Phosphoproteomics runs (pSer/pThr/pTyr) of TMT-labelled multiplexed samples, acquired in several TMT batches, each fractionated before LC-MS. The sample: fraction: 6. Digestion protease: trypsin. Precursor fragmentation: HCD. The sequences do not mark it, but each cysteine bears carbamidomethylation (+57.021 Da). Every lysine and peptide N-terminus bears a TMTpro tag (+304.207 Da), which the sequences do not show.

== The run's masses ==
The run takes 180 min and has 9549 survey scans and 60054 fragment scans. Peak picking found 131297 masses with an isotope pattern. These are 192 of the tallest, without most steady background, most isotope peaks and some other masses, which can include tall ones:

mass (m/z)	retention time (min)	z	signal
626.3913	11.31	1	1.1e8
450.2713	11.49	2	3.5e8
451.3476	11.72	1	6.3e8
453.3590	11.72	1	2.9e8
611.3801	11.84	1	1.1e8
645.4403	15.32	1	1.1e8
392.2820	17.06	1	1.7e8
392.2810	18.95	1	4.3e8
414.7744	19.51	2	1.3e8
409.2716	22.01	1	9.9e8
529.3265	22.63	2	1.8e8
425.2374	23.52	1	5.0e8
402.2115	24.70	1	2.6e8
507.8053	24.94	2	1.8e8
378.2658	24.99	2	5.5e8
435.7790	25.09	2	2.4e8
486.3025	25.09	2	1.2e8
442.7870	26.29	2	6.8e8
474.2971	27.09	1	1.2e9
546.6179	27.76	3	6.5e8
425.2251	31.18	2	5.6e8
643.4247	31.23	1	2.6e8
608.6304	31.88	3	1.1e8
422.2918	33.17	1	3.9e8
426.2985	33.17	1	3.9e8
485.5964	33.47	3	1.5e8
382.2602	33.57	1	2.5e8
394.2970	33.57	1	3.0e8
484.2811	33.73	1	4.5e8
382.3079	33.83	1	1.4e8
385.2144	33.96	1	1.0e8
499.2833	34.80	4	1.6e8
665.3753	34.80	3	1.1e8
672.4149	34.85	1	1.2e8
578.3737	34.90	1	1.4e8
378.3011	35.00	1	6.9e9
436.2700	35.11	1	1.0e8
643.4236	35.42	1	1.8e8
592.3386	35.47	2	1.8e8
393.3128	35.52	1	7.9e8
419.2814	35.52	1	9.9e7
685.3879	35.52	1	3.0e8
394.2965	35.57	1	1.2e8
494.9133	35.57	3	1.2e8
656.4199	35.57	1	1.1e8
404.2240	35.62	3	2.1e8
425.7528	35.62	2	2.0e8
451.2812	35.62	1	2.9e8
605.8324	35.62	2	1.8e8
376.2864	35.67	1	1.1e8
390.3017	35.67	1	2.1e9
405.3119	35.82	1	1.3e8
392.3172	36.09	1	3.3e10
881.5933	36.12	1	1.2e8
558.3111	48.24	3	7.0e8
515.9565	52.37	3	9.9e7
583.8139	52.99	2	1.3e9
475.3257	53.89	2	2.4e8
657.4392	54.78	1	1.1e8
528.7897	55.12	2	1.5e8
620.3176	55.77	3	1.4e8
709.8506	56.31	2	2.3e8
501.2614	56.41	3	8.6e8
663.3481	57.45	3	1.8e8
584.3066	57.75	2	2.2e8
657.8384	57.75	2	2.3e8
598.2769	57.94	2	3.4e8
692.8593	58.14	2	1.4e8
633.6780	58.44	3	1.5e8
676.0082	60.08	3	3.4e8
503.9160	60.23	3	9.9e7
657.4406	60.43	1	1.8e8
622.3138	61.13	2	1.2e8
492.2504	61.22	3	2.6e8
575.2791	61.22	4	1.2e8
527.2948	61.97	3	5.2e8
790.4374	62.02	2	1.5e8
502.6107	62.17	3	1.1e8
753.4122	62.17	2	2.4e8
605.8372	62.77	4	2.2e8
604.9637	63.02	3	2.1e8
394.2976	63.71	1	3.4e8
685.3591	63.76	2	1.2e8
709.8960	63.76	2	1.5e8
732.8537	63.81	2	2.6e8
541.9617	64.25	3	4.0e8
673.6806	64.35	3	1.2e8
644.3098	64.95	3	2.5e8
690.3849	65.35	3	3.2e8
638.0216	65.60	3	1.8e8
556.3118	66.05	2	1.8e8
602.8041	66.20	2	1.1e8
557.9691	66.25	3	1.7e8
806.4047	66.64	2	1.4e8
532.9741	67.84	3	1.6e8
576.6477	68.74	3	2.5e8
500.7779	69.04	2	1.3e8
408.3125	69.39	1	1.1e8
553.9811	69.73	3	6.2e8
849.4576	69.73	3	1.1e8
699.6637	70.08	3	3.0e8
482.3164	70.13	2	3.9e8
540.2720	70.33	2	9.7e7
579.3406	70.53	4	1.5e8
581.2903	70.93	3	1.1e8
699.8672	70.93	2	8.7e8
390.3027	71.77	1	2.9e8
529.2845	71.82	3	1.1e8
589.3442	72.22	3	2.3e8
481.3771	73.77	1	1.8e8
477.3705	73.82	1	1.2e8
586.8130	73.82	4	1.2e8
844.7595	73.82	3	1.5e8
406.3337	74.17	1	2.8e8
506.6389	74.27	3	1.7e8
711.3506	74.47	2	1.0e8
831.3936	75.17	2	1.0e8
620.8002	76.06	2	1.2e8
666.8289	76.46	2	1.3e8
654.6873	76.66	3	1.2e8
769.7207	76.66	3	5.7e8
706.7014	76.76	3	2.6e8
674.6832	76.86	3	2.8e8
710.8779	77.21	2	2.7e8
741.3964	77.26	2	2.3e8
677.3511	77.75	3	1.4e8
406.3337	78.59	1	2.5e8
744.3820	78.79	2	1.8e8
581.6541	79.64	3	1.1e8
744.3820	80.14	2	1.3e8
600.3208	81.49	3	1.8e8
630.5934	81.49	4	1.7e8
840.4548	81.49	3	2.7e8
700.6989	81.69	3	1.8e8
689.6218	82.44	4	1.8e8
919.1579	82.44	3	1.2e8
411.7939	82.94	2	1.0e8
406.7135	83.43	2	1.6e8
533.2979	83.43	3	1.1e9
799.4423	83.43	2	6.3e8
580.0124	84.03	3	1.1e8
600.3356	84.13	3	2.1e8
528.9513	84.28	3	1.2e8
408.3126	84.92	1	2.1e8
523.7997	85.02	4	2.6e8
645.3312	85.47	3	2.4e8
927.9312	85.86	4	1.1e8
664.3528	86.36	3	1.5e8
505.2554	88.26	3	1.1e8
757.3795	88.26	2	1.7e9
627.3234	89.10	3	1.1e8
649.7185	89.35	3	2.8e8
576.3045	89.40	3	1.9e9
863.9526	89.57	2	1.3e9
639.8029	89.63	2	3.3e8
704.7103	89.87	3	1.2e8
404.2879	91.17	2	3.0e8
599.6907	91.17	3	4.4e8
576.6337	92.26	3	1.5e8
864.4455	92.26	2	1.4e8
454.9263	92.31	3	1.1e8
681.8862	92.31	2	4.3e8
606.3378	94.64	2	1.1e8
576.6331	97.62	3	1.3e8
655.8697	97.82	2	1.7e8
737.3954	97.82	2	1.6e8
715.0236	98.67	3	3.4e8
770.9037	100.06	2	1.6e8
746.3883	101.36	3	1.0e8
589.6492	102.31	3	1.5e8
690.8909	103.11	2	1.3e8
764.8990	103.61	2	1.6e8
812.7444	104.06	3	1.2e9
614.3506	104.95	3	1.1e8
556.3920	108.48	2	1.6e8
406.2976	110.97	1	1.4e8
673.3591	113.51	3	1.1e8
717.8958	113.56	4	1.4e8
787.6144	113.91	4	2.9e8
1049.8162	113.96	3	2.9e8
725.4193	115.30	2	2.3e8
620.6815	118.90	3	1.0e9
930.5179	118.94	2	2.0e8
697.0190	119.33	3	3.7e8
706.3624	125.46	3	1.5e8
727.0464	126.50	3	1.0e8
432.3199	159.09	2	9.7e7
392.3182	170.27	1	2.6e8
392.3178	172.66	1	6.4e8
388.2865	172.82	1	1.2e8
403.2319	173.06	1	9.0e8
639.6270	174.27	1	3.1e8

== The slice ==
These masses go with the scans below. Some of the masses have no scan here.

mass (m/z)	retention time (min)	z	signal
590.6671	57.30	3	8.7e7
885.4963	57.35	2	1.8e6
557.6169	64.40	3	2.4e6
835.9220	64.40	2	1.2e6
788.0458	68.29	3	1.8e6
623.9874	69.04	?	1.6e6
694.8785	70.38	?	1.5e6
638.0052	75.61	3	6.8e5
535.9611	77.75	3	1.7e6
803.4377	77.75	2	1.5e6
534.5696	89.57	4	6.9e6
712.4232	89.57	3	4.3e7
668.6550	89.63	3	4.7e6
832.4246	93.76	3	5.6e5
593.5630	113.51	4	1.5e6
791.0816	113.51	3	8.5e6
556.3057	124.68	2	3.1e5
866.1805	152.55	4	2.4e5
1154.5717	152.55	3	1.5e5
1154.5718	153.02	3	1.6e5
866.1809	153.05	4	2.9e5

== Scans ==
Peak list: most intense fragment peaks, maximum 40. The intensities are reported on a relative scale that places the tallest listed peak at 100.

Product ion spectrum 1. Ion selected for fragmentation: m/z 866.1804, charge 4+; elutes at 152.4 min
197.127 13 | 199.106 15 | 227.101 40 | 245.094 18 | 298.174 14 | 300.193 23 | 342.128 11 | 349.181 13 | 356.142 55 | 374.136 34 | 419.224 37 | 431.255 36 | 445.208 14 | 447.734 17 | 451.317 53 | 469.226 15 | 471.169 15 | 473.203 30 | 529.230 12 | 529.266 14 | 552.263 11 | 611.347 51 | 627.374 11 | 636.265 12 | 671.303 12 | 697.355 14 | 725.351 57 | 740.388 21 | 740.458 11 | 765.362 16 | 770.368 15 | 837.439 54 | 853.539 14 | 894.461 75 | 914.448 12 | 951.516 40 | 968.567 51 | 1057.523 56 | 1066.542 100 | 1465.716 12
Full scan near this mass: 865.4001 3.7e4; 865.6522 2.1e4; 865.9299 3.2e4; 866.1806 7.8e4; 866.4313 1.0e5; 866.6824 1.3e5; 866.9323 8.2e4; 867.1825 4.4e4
Candidate peptides:
1. GS(ph)PVLLDPEELTPVTPM(ox)EVYGPECK (firm, 98%)
Ion assignments: 197.127 = internal PV, 199.106 = internal TP, 227.101 = internal PE, 245.094 = internal PM(ox), 298.174 = internal TPV, 342.128 = internal DPE, 356.142 = internal PEE, 374.136 = internal PM(ox)E, 419.224 = y4(2+), 431.255 = b2-H3PO4, 445.208 = internal VTPM(ox), 447.734 = y5(2+), 451.317 = y1, 469.226 = internal PEEL, 471.169 = internal DPEE, 473.203 = internal PM(ox)EV, 529.230 = b2, 529.266 = y6(2+), 611.347 = y2, 627.374 = b4-H3PO4, 636.265 = internal PM(ox)EVY, 671.303 = internal PVTPM(ox)E, 697.355 = a4, 725.351 = b4, 740.388 = y3, 740.458 = b5-H3PO4, 765.362 = y10(2+), 837.439 = y4, 853.539 = b6-H3PO4, 894.461 = y5, 951.516 = b6, 968.567 = b7-H3PO4, 1057.523 = y6, 1066.542 = b7, 1465.716 = y10-CH4SO

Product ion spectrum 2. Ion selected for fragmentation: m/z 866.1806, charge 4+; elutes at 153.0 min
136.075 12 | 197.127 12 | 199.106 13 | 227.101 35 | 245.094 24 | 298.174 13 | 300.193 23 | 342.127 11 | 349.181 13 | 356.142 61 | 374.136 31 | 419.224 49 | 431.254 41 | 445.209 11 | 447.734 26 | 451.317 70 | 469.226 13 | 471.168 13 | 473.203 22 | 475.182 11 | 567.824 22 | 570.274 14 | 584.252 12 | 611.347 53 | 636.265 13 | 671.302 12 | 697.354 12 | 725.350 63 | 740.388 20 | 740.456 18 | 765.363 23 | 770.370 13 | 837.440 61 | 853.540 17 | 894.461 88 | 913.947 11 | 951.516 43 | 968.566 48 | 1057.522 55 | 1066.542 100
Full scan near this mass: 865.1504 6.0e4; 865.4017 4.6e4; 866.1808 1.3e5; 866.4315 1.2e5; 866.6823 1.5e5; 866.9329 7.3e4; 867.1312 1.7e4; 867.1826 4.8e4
The same precursor as scan 1. Shared peaks include scan 1's y2, y3, y4, y4(2+), y5, y5(2+), y6 and y10(2+).
Candidate peptides:
1. GS(ph)PVLLDPEELTPVTPM(ox)EVYGPECK (firm, 98%)
Ion assignments: 136.075 = Y immonium, 197.127 = internal PV, 199.106 = internal TP, 227.101 = internal PE, 245.094 = internal PM(ox), 298.174 = internal TPV, 342.127 = internal DPE, 356.142 = internal PEE, 374.136 = internal PM(ox)E, 419.224 = y4(2+), 431.254 = b2-H3PO4, 445.209 = internal VTPM(ox), 447.734 = y5(2+), 451.317 = y1, 469.226 = internal PEEL, 471.168 = internal DPEE, 473.203 = internal PM(ox)EV, 475.182 = internal TPM(ox)E, 570.274 = internal PEELT, 611.347 = y2, 636.265 = internal PM(ox)EVY, 671.302 = internal PVTPM(ox)E, 697.354 = a4, 725.350 = b4, 740.388 = y3, 740.456 = b5-H3PO4, 765.363 = y10(2+), 837.440 = y4, 853.540 = b6-H3PO4, 894.461 = y5, 913.947 = y13(2+), 951.516 = b6, 968.566 = b7-H3PO4, 1057.522 = y6, 1066.542 = b7

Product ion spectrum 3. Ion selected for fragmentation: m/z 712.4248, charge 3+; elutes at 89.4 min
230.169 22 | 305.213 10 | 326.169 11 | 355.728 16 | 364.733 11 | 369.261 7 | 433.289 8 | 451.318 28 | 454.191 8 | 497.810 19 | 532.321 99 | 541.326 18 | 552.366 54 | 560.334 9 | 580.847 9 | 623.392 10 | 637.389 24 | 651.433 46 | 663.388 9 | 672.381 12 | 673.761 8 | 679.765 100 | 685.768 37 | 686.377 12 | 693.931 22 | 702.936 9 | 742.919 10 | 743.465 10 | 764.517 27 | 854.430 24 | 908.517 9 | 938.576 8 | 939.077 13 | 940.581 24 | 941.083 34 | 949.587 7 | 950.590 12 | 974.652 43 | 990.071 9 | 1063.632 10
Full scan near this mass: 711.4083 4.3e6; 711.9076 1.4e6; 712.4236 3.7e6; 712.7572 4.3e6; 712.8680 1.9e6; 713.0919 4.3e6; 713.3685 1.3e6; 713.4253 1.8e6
Candidate peptides:
1. KQES(ph)PLLVTK (firm, 99%)
Ion assignments: 305.213 = intact tag, 369.261 = b1(2+), 433.289 = b2(2+), 451.318 = y1, 497.810 = b3(2+), 532.321 = b4-H3PO4(2+), 552.366 = y2, 580.847 = b5-H3PO4(2+), 637.389 = b6-H3PO4(2+), 651.433 = y3, 679.765 = prec-H3PO4(3+), 686.377 = b6(2+), 693.931 = b7-H3PO4(2+), 742.919 = b7(2+), 743.465 = b8-H3PO4(2+), 764.517 = y4, 974.652 = y6, 1063.632 = b4-H3PO4

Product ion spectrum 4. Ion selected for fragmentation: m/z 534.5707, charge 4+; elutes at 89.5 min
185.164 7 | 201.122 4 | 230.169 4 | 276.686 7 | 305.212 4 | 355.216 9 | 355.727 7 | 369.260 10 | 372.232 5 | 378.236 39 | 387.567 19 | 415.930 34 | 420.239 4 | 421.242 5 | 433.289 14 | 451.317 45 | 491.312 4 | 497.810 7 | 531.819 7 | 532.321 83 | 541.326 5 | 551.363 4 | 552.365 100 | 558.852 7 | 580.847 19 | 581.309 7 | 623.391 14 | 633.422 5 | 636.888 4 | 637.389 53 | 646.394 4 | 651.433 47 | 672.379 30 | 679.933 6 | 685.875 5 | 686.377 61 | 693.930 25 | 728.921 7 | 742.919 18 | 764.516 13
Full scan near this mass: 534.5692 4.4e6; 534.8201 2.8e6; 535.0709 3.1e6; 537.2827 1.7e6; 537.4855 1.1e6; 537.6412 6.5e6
The same neutral mass as scan 3, at another charge and at about the same time. Recurring here: scan 3's b2(2+), b3(2+), b6(2+), b7(2+), y1, y2, y3 and y4.
Candidate peptides:
1. KQES(ph)PLLVTK (firm, 99%)
Ion assignments: 201.122 = internal VT, 276.686 = y2(2+), 305.212 = intact tag, 369.260 = b1(2+), 433.289 = b2(2+), 451.317 = y1, 497.810 = b3(2+), 532.321 = b4-H3PO4(2+), 552.365 = y2, 580.847 = b5-H3PO4(2+), 581.309 = b4(2+), 633.422 = y3-H2O, 637.389 = b6-H3PO4(2+), 651.433 = y3, 686.377 = b6(2+), 693.930 = b7-H3PO4(2+), 742.919 = b7(2+), 764.516 = y4

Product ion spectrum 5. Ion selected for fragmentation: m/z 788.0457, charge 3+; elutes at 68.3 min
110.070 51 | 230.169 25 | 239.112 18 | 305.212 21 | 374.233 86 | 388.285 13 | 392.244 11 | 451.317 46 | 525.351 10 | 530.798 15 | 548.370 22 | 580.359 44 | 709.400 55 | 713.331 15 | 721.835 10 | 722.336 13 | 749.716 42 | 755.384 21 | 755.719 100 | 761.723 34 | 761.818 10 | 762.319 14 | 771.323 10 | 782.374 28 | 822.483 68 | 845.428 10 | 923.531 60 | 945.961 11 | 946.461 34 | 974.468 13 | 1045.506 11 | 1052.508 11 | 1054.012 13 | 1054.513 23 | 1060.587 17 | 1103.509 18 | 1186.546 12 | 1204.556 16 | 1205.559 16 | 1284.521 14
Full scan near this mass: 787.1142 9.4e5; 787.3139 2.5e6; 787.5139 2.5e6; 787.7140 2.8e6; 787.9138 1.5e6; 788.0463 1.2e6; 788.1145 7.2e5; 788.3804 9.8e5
Candidate peptides:
1. S(ph)PSESAEETHTLEEK (good, 90%)
2. SPS(ph)ESAEETHTLEEK (speculative, 5%)
Same sequence; the site is what is uncertain.
Ion assignments, assuming the first: 110.070 = H immonium, 239.112 = internal TH, 305.212 = intact tag, 451.317 = y1, 530.798 = y6(2+), 580.359 = y2, 709.400 = y3, 721.835 = b11-H3PO4(2+), 722.336 = b11-H3PO4(2+) isotope, 755.384 = prec-H3PO4(3+), 761.818 = b11-H2O(2+), 762.319 = b11-H2O(2+) isotope, 782.374 = prec-NH3(3+), 822.483 = y4, 845.428 = b6-H3PO4, 923.531 = y5, 945.961 = y14(2+), 974.468 = b7-H3PO4, 1060.587 = y6, 1103.509 = b8-H3PO4, 1204.556 = b9-H3PO4, 1205.559 = b9-H3PO4 isotope, 1284.521 = b9-H2O

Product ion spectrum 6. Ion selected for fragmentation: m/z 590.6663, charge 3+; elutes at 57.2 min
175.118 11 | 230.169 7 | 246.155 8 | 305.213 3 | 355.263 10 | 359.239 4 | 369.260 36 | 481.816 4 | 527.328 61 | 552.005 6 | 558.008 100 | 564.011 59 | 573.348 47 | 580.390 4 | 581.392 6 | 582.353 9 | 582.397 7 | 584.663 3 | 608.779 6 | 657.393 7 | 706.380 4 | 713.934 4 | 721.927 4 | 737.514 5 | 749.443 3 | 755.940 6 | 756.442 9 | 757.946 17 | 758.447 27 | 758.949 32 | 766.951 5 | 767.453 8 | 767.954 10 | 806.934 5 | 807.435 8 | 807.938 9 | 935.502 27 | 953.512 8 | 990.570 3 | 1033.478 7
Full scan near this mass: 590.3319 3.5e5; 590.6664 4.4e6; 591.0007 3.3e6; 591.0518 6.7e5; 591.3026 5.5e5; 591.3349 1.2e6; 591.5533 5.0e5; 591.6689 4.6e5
Candidate peptides:
1. KPGAGGS(ph)PALAR (firm, 98%)
Ion assignments: 175.118 = y1, 246.155 = y2, 305.213 = intact tag, 359.239 = y3, 369.260 = b1(2+), 481.816 = b4(2+), 527.328 = y5, 558.008 = prec-H3PO4(3+), 573.348 = b7-H3PO4(2+), 584.663 = prec-H2O(3+), 657.393 = b9-H3PO4(2+), 706.380 = b9(2+), 713.934 = b10-H3PO4(2+), 737.514 = b1, 935.502 = y11-H3PO4, 1033.478 = y11

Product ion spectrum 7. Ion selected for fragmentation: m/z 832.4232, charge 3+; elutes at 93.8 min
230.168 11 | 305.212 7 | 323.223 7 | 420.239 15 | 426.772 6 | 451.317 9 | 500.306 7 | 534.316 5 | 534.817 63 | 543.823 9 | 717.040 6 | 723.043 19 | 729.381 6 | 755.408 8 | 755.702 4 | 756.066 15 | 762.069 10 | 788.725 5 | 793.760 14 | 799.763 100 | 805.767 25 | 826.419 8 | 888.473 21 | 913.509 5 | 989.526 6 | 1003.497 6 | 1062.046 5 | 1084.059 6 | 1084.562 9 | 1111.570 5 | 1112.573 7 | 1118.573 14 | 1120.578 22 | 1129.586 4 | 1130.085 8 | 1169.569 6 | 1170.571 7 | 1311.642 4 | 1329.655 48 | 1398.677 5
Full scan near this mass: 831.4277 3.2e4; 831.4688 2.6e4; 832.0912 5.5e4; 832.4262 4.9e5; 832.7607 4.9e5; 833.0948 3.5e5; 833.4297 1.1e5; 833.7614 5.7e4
Candidate peptides:
1. DKFS(ph)PTQDRPESSTVL (good, 90%)
Ion assignments: 305.212 = intact tag, 420.239 = b1, 426.772 = b2(2+), 500.306 = b3(2+), 534.817 = b4-H3PO4(2+), 755.408 = b8-H3PO4(2+), 799.763 = prec-H3PO4(3+), 826.419 = prec-H2O(3+), 888.473 = y8, 989.526 = y15-H3PO4(2+), 1003.497 = y9, 1084.059 = b14-H3PO4(2+), 1084.562 = b14-H3PO4(2+) isotope, 1311.642 = y12-H2O, 1329.655 = y12, 1398.677 = y13-H3PO4

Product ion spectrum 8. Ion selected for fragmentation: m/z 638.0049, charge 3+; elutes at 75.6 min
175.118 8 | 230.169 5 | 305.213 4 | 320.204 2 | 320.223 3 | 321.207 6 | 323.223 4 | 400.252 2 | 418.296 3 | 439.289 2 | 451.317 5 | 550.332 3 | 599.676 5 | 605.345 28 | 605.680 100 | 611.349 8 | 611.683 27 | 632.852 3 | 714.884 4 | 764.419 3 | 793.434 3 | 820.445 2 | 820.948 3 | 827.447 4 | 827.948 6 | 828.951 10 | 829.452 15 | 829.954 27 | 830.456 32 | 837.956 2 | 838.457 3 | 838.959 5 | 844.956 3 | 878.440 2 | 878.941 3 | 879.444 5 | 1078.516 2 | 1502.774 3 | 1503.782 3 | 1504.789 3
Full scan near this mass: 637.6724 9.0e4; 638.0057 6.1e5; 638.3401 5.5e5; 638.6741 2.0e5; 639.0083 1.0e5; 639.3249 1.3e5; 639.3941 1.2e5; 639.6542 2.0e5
Candidate peptides:
1. KAS(ph)EEEYVIR (fair, 70%)
Ion assignments: 175.118 = y1, 305.213 = intact tag, 439.289 = b3-H3PO4(2+), 550.332 = y4, 605.345 = prec-H3PO4(3+), 632.852 = b6-H3PO4(2+)

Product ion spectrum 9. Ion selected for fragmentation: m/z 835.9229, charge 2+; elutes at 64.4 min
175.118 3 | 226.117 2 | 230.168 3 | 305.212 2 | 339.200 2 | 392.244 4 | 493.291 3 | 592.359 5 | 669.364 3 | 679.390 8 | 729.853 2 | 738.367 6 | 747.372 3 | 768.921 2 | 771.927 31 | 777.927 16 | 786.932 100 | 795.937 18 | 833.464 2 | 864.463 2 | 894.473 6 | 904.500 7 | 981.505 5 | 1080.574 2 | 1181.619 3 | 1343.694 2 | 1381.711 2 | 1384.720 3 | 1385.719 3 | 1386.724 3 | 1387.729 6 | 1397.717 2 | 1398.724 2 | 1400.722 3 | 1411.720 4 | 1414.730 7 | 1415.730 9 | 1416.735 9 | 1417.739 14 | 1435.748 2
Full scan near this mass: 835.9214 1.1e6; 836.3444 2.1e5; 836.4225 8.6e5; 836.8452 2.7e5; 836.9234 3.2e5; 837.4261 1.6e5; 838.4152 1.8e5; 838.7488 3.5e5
Candidate peptides:
1. STVSPGAPQLS(ph)SR (tentative, 55%)
2. STVSPGAPQLSS(ph)R (tentative, 40%)
Same sequence; the site is what is uncertain.
Ion assignments, assuming the first: 175.118 = y1, 226.117 = internal PQ, 305.212 = intact tag, 339.200 = internal PQL, 392.244 = b1, 493.291 = b2, 592.359 = b3, 669.364 = y6-H3PO4, 679.390 = b4, 786.932 = prec-H3PO4(2+), 833.464 = b6, 894.473 = y9-H3PO4, 904.500 = b7, 981.505 = y10-H3PO4, 1080.574 = y11-H3PO4, 1181.619 = y12-H3PO4

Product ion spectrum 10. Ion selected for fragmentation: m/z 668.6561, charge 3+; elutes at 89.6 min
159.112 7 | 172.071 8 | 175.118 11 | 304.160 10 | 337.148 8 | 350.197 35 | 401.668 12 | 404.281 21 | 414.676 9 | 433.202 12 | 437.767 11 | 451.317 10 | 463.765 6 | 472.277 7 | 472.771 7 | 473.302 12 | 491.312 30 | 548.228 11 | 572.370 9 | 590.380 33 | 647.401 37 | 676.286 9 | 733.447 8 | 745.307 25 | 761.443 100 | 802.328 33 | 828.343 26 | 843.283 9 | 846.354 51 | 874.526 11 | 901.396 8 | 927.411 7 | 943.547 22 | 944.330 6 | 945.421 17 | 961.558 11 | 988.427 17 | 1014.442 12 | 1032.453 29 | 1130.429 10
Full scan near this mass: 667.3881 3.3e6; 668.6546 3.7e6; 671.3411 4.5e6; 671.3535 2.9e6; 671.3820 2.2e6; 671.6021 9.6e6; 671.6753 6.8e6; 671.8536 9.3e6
Candidate peptides:
1. VSVGNLSVTS(ph)QDEER (firm, 98%)
Ion assignments: 172.071 = internal GN, 175.118 = y1, 304.160 = y2, 404.281 = b1, 433.202 = y3, 473.302 = b2-H2O, 491.312 = b2, 548.228 = y4, 572.370 = b3-H2O, 590.380 = b3, 647.401 = b4, 676.286 = y5, 733.447 = a5, 745.307 = y6-H3PO4, 761.443 = b5, 843.283 = y6, 846.354 = y7-H3PO4, 874.526 = b6, 943.547 = b7-H2O, 944.330 = y7, 945.421 = y8-H3PO4, 961.558 = b7, 1032.453 = y9-H3PO4, 1130.429 = y9

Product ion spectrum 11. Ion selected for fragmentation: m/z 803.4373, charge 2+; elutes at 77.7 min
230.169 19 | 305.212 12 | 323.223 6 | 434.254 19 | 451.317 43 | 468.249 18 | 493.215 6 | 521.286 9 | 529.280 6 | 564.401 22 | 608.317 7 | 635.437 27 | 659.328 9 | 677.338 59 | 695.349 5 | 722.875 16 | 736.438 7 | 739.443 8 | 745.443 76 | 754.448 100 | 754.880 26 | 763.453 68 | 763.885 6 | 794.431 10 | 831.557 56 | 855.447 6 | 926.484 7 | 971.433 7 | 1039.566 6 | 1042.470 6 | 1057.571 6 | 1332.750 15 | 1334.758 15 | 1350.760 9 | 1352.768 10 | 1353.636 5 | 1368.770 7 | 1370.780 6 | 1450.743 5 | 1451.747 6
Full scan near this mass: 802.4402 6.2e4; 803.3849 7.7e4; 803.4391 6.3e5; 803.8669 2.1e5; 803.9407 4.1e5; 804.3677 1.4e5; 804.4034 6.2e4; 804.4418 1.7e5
Candidate peptides:
1. ESSS(ph)PVALK (firm, 98%)
Ion assignments: 305.212 = intact tag, 434.254 = b1, 451.317 = y1, 521.286 = b2, 564.401 = y2, 608.317 = b3, 635.437 = y3, 677.338 = b4-H3PO4, 754.448 = prec-H3PO4(2+), 794.431 = prec-H2O(2+), 831.557 = y5, 971.433 = b6, 1042.470 = b7, 1057.571 = b8-H3PO4

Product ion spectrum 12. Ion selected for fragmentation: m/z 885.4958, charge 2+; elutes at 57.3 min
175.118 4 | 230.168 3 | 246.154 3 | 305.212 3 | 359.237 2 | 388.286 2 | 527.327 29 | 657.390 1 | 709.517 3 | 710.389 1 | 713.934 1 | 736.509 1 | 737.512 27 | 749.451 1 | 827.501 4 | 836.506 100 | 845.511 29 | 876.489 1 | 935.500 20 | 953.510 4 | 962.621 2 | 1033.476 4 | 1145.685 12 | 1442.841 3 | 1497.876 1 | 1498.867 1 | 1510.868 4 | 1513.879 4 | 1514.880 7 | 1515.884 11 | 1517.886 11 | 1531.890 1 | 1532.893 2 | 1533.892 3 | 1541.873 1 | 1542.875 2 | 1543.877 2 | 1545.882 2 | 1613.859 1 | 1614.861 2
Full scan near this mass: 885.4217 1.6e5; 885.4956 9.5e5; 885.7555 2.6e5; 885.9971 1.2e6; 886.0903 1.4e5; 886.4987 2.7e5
The same neutral mass as scan 6, in a different charge state and at about the same time. The peaks in common include that scan's b1, y1, y2, y3, y5 and y11.
Candidate peptides:
1. KPGAGGS(ph)PALAR (firm, 98%)
Ion assignments: 175.118 = y1, 246.154 = y2, 305.212 = intact tag, 359.237 = y3, 527.327 = y5, 657.390 = b9-H3PO4(2+), 709.517 = a1, 710.389 = y8-H3PO4, 713.934 = b10-H3PO4(2+), 737.512 = b1, 749.451 = b11-H3PO4(2+), 836.506 = prec-H3PO4(2+), 876.489 = prec-H2O(2+), 935.500 = y11-H3PO4, 962.621 = b4, 1033.476 = y11, 1145.685 = b7-H3PO4

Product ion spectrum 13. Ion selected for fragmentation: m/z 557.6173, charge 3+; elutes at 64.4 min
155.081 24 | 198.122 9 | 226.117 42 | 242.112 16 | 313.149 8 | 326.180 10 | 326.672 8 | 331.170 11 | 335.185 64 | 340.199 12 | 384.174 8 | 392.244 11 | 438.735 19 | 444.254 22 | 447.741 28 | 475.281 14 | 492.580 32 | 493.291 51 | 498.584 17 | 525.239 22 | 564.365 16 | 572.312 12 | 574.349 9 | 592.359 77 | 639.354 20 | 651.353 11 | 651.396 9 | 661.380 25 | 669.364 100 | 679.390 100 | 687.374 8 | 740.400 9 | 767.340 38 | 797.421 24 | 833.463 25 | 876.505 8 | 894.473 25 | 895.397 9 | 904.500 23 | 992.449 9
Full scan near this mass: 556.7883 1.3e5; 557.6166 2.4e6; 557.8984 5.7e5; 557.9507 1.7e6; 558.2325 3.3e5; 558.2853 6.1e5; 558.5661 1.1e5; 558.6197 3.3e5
Candidate peptides:
1. STVSPGAPQLSS(ph)R (tentative, 55%)
2. STVSPGAPQLS(ph)SR (tentative, 40%)
Same sequence; the site is what is uncertain.
Ion assignments, assuming the first: 155.081 = internal PG, 198.122 = internal PQ-CO, 226.117 = internal PQ, 242.112 = internal SPG, 313.149 = internal SPGA, 331.170 = y3-H3PO4, 335.185 = y6-H3PO4(2+), 384.174 = y6(2+), 392.244 = b1, 444.254 = y4-H3PO4, 447.741 = y9-H3PO4(2+), 475.281 = b2-H2O, 493.291 = b2, 564.365 = a3, 572.312 = y5-H3PO4, 574.349 = b3-H2O, 592.359 = b3, 651.396 = a4, 661.380 = b4-H2O, 669.364 = y6-H3PO4, 679.390 = b4, 740.400 = y7-H3PO4, 767.340 = y6, 797.421 = y8-H3PO4, 833.463 = b6, 876.505 = a7, 894.473 = y9-H3PO4, 895.397 = y8, 904.500 = b7, 992.449 = y9

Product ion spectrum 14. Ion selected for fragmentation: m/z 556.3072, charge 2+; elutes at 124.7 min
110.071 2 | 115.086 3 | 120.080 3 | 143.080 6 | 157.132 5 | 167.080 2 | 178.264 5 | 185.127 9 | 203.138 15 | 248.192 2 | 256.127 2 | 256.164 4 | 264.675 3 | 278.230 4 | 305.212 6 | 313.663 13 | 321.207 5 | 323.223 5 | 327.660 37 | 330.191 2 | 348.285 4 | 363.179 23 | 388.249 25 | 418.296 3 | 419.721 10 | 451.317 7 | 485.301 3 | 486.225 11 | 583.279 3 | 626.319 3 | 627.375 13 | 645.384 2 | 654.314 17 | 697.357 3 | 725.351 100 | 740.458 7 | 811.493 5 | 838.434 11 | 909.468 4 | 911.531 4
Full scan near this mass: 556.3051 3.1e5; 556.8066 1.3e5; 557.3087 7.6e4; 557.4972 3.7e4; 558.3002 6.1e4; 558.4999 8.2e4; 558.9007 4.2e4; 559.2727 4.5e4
Candidate peptides:
1. T(ph)PAALAAL (firm, 99%)
Ion assignments: 115.086 = internal AA-CO, 143.080 = internal AA, 185.127 = y2-H2O, 203.138 = y2, 256.164 = y3-H2O, 305.212 = intact tag, 485.301 = b2-H3PO4, 486.225 = b1, 583.279 = b2, 626.319 = a3, 627.375 = b4-H3PO4, 654.314 = b3, 697.357 = a4, 725.351 = b4, 740.458 = b5-H3PO4, 811.493 = b6-H3PO4, 838.434 = b5, 909.468 = b6

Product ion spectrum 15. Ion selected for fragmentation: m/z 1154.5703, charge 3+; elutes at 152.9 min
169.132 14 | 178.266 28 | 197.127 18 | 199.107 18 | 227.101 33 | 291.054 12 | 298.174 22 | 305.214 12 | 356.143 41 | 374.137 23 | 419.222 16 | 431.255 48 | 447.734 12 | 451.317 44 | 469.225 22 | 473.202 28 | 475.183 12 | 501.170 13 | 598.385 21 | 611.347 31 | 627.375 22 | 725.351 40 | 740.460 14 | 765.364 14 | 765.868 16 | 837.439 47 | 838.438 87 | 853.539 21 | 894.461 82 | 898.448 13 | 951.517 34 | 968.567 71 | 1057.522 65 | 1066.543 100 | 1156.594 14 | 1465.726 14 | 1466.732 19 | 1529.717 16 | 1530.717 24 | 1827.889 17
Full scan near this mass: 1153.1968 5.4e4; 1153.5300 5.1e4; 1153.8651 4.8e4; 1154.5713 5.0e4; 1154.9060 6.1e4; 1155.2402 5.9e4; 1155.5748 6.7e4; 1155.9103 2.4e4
The same neutral mass as scan 1, at another charge. The peaks in common include scan 1's y1, y2, y4, y4(2+), y5, y5(2+), y6 and y10(2+).
Candidate peptides:
1. GS(ph)PVLLDPEELTPVTPM(ox)EVYGPECK (firm, 98%)
Ion assignments: 169.132 = internal PV-CO, 197.127 = internal PV, 199.107 = internal TP, 227.101 = internal PE, 298.174 = internal TPV, 305.214 = intact tag, 356.143 = internal PEE, 374.137 = internal PM(ox)E, 419.222 = y4(2+), 431.255 = b2-H3PO4, 447.734 = y5(2+), 451.317 = y1, 469.225 = internal PEEL, 473.202 = internal PM(ox)EV, 475.183 = internal TPM(ox)E, 611.347 = y2, 627.375 = b4-H3PO4, 725.351 = b4, 740.460 = b5-H3PO4, 765.364 = y10(2+), 765.868 = y10(2+) isotope, 837.439 = y4, 838.438 = b5, 853.539 = b6-H3PO4, 894.461 = y5, 951.517 = b6, 968.567 = b7-H3PO4, 1057.522 = y6, 1066.543 = b7, 1156.594 = y7, 1465.726 = y10-CH4SO, 1466.732 = y10-CH4SO isotope, 1529.717 = y10, 1530.717 = y10 isotope

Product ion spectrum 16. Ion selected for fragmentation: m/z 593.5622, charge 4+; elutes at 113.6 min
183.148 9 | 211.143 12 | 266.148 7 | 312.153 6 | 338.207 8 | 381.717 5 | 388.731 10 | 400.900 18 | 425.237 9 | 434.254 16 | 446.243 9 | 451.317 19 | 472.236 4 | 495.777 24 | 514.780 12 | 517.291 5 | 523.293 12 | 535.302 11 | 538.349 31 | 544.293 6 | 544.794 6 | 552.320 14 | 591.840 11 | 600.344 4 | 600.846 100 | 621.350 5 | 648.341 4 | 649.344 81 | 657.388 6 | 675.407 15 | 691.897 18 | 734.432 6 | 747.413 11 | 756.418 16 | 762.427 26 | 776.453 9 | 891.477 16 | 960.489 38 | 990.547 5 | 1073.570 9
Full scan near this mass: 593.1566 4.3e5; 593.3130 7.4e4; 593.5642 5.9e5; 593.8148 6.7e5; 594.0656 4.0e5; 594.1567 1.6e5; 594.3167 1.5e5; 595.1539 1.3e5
Candidate peptides:
1. ETNLES(ph)LPLVDTHSK (firm, 99%)
Ion assignments: 183.148 = internal LP-CO, 211.143 = internal LP, 338.207 = y3(2+), 388.731 = y4(2+), 400.900 = y8(3+), 425.237 = internal PLVD, 434.254 = b1, 446.243 = y5(2+), 451.317 = y1, 495.777 = y6(2+), 517.291 = b2-H2O, 535.302 = b2, 538.349 = y2, 552.320 = y7(2+), 591.840 = y8-H2O(2+), 600.846 = y8(2+), 621.350 = a3, 649.344 = b3, 657.388 = y9(2+), 675.407 = y3, 691.897 = y10-H3PO4(2+), 734.432 = a4, 756.418 = y11-H3PO4(2+), 762.427 = b4, 776.453 = y4, 891.477 = b5, 960.489 = b6-H3PO4, 990.547 = y6, 1073.570 = b7-H3PO4

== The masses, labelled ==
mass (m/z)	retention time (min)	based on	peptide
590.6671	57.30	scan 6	KPGAGGS(ph)PALAR
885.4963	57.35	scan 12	KPGAGGS(ph)PALAR
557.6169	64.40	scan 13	STVSPGAPQLSS(ph)R (site uncertain)
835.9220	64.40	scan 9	STVSPGAPQLS(ph)SR (site uncertain)
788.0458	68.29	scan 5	S(ph)PSESAEETHTLEEK (site uncertain)
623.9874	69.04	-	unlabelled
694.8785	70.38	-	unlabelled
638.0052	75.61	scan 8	KAS(ph)EEEYVIR (uncertain)
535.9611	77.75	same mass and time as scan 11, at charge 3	ESSS(ph)PVALK
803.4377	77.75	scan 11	ESSS(ph)PVALK
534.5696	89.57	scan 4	KQES(ph)PLLVTK
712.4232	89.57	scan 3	KQES(ph)PLLVTK
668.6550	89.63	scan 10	VSVGNLSVTS(ph)QDEER
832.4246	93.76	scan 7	DKFS(ph)PTQDRPESSTVL
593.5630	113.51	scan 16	ETNLES(ph)LPLVDTHSK
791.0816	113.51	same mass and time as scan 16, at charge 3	ETNLES(ph)LPLVDTHSK
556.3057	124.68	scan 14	T(ph)PAALAAL
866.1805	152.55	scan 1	GS(ph)PVLLDPEELTPVTPM(ox)EVYGPECK
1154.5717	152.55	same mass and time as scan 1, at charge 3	GS(ph)PVLLDPEELTPVTPM(ox)EVYGPECK
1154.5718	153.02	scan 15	GS(ph)PVLLDPEELTPVTPM(ox)EVYGPECK
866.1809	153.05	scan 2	GS(ph)PVLLDPEELTPVTPM(ox)EVYGPECK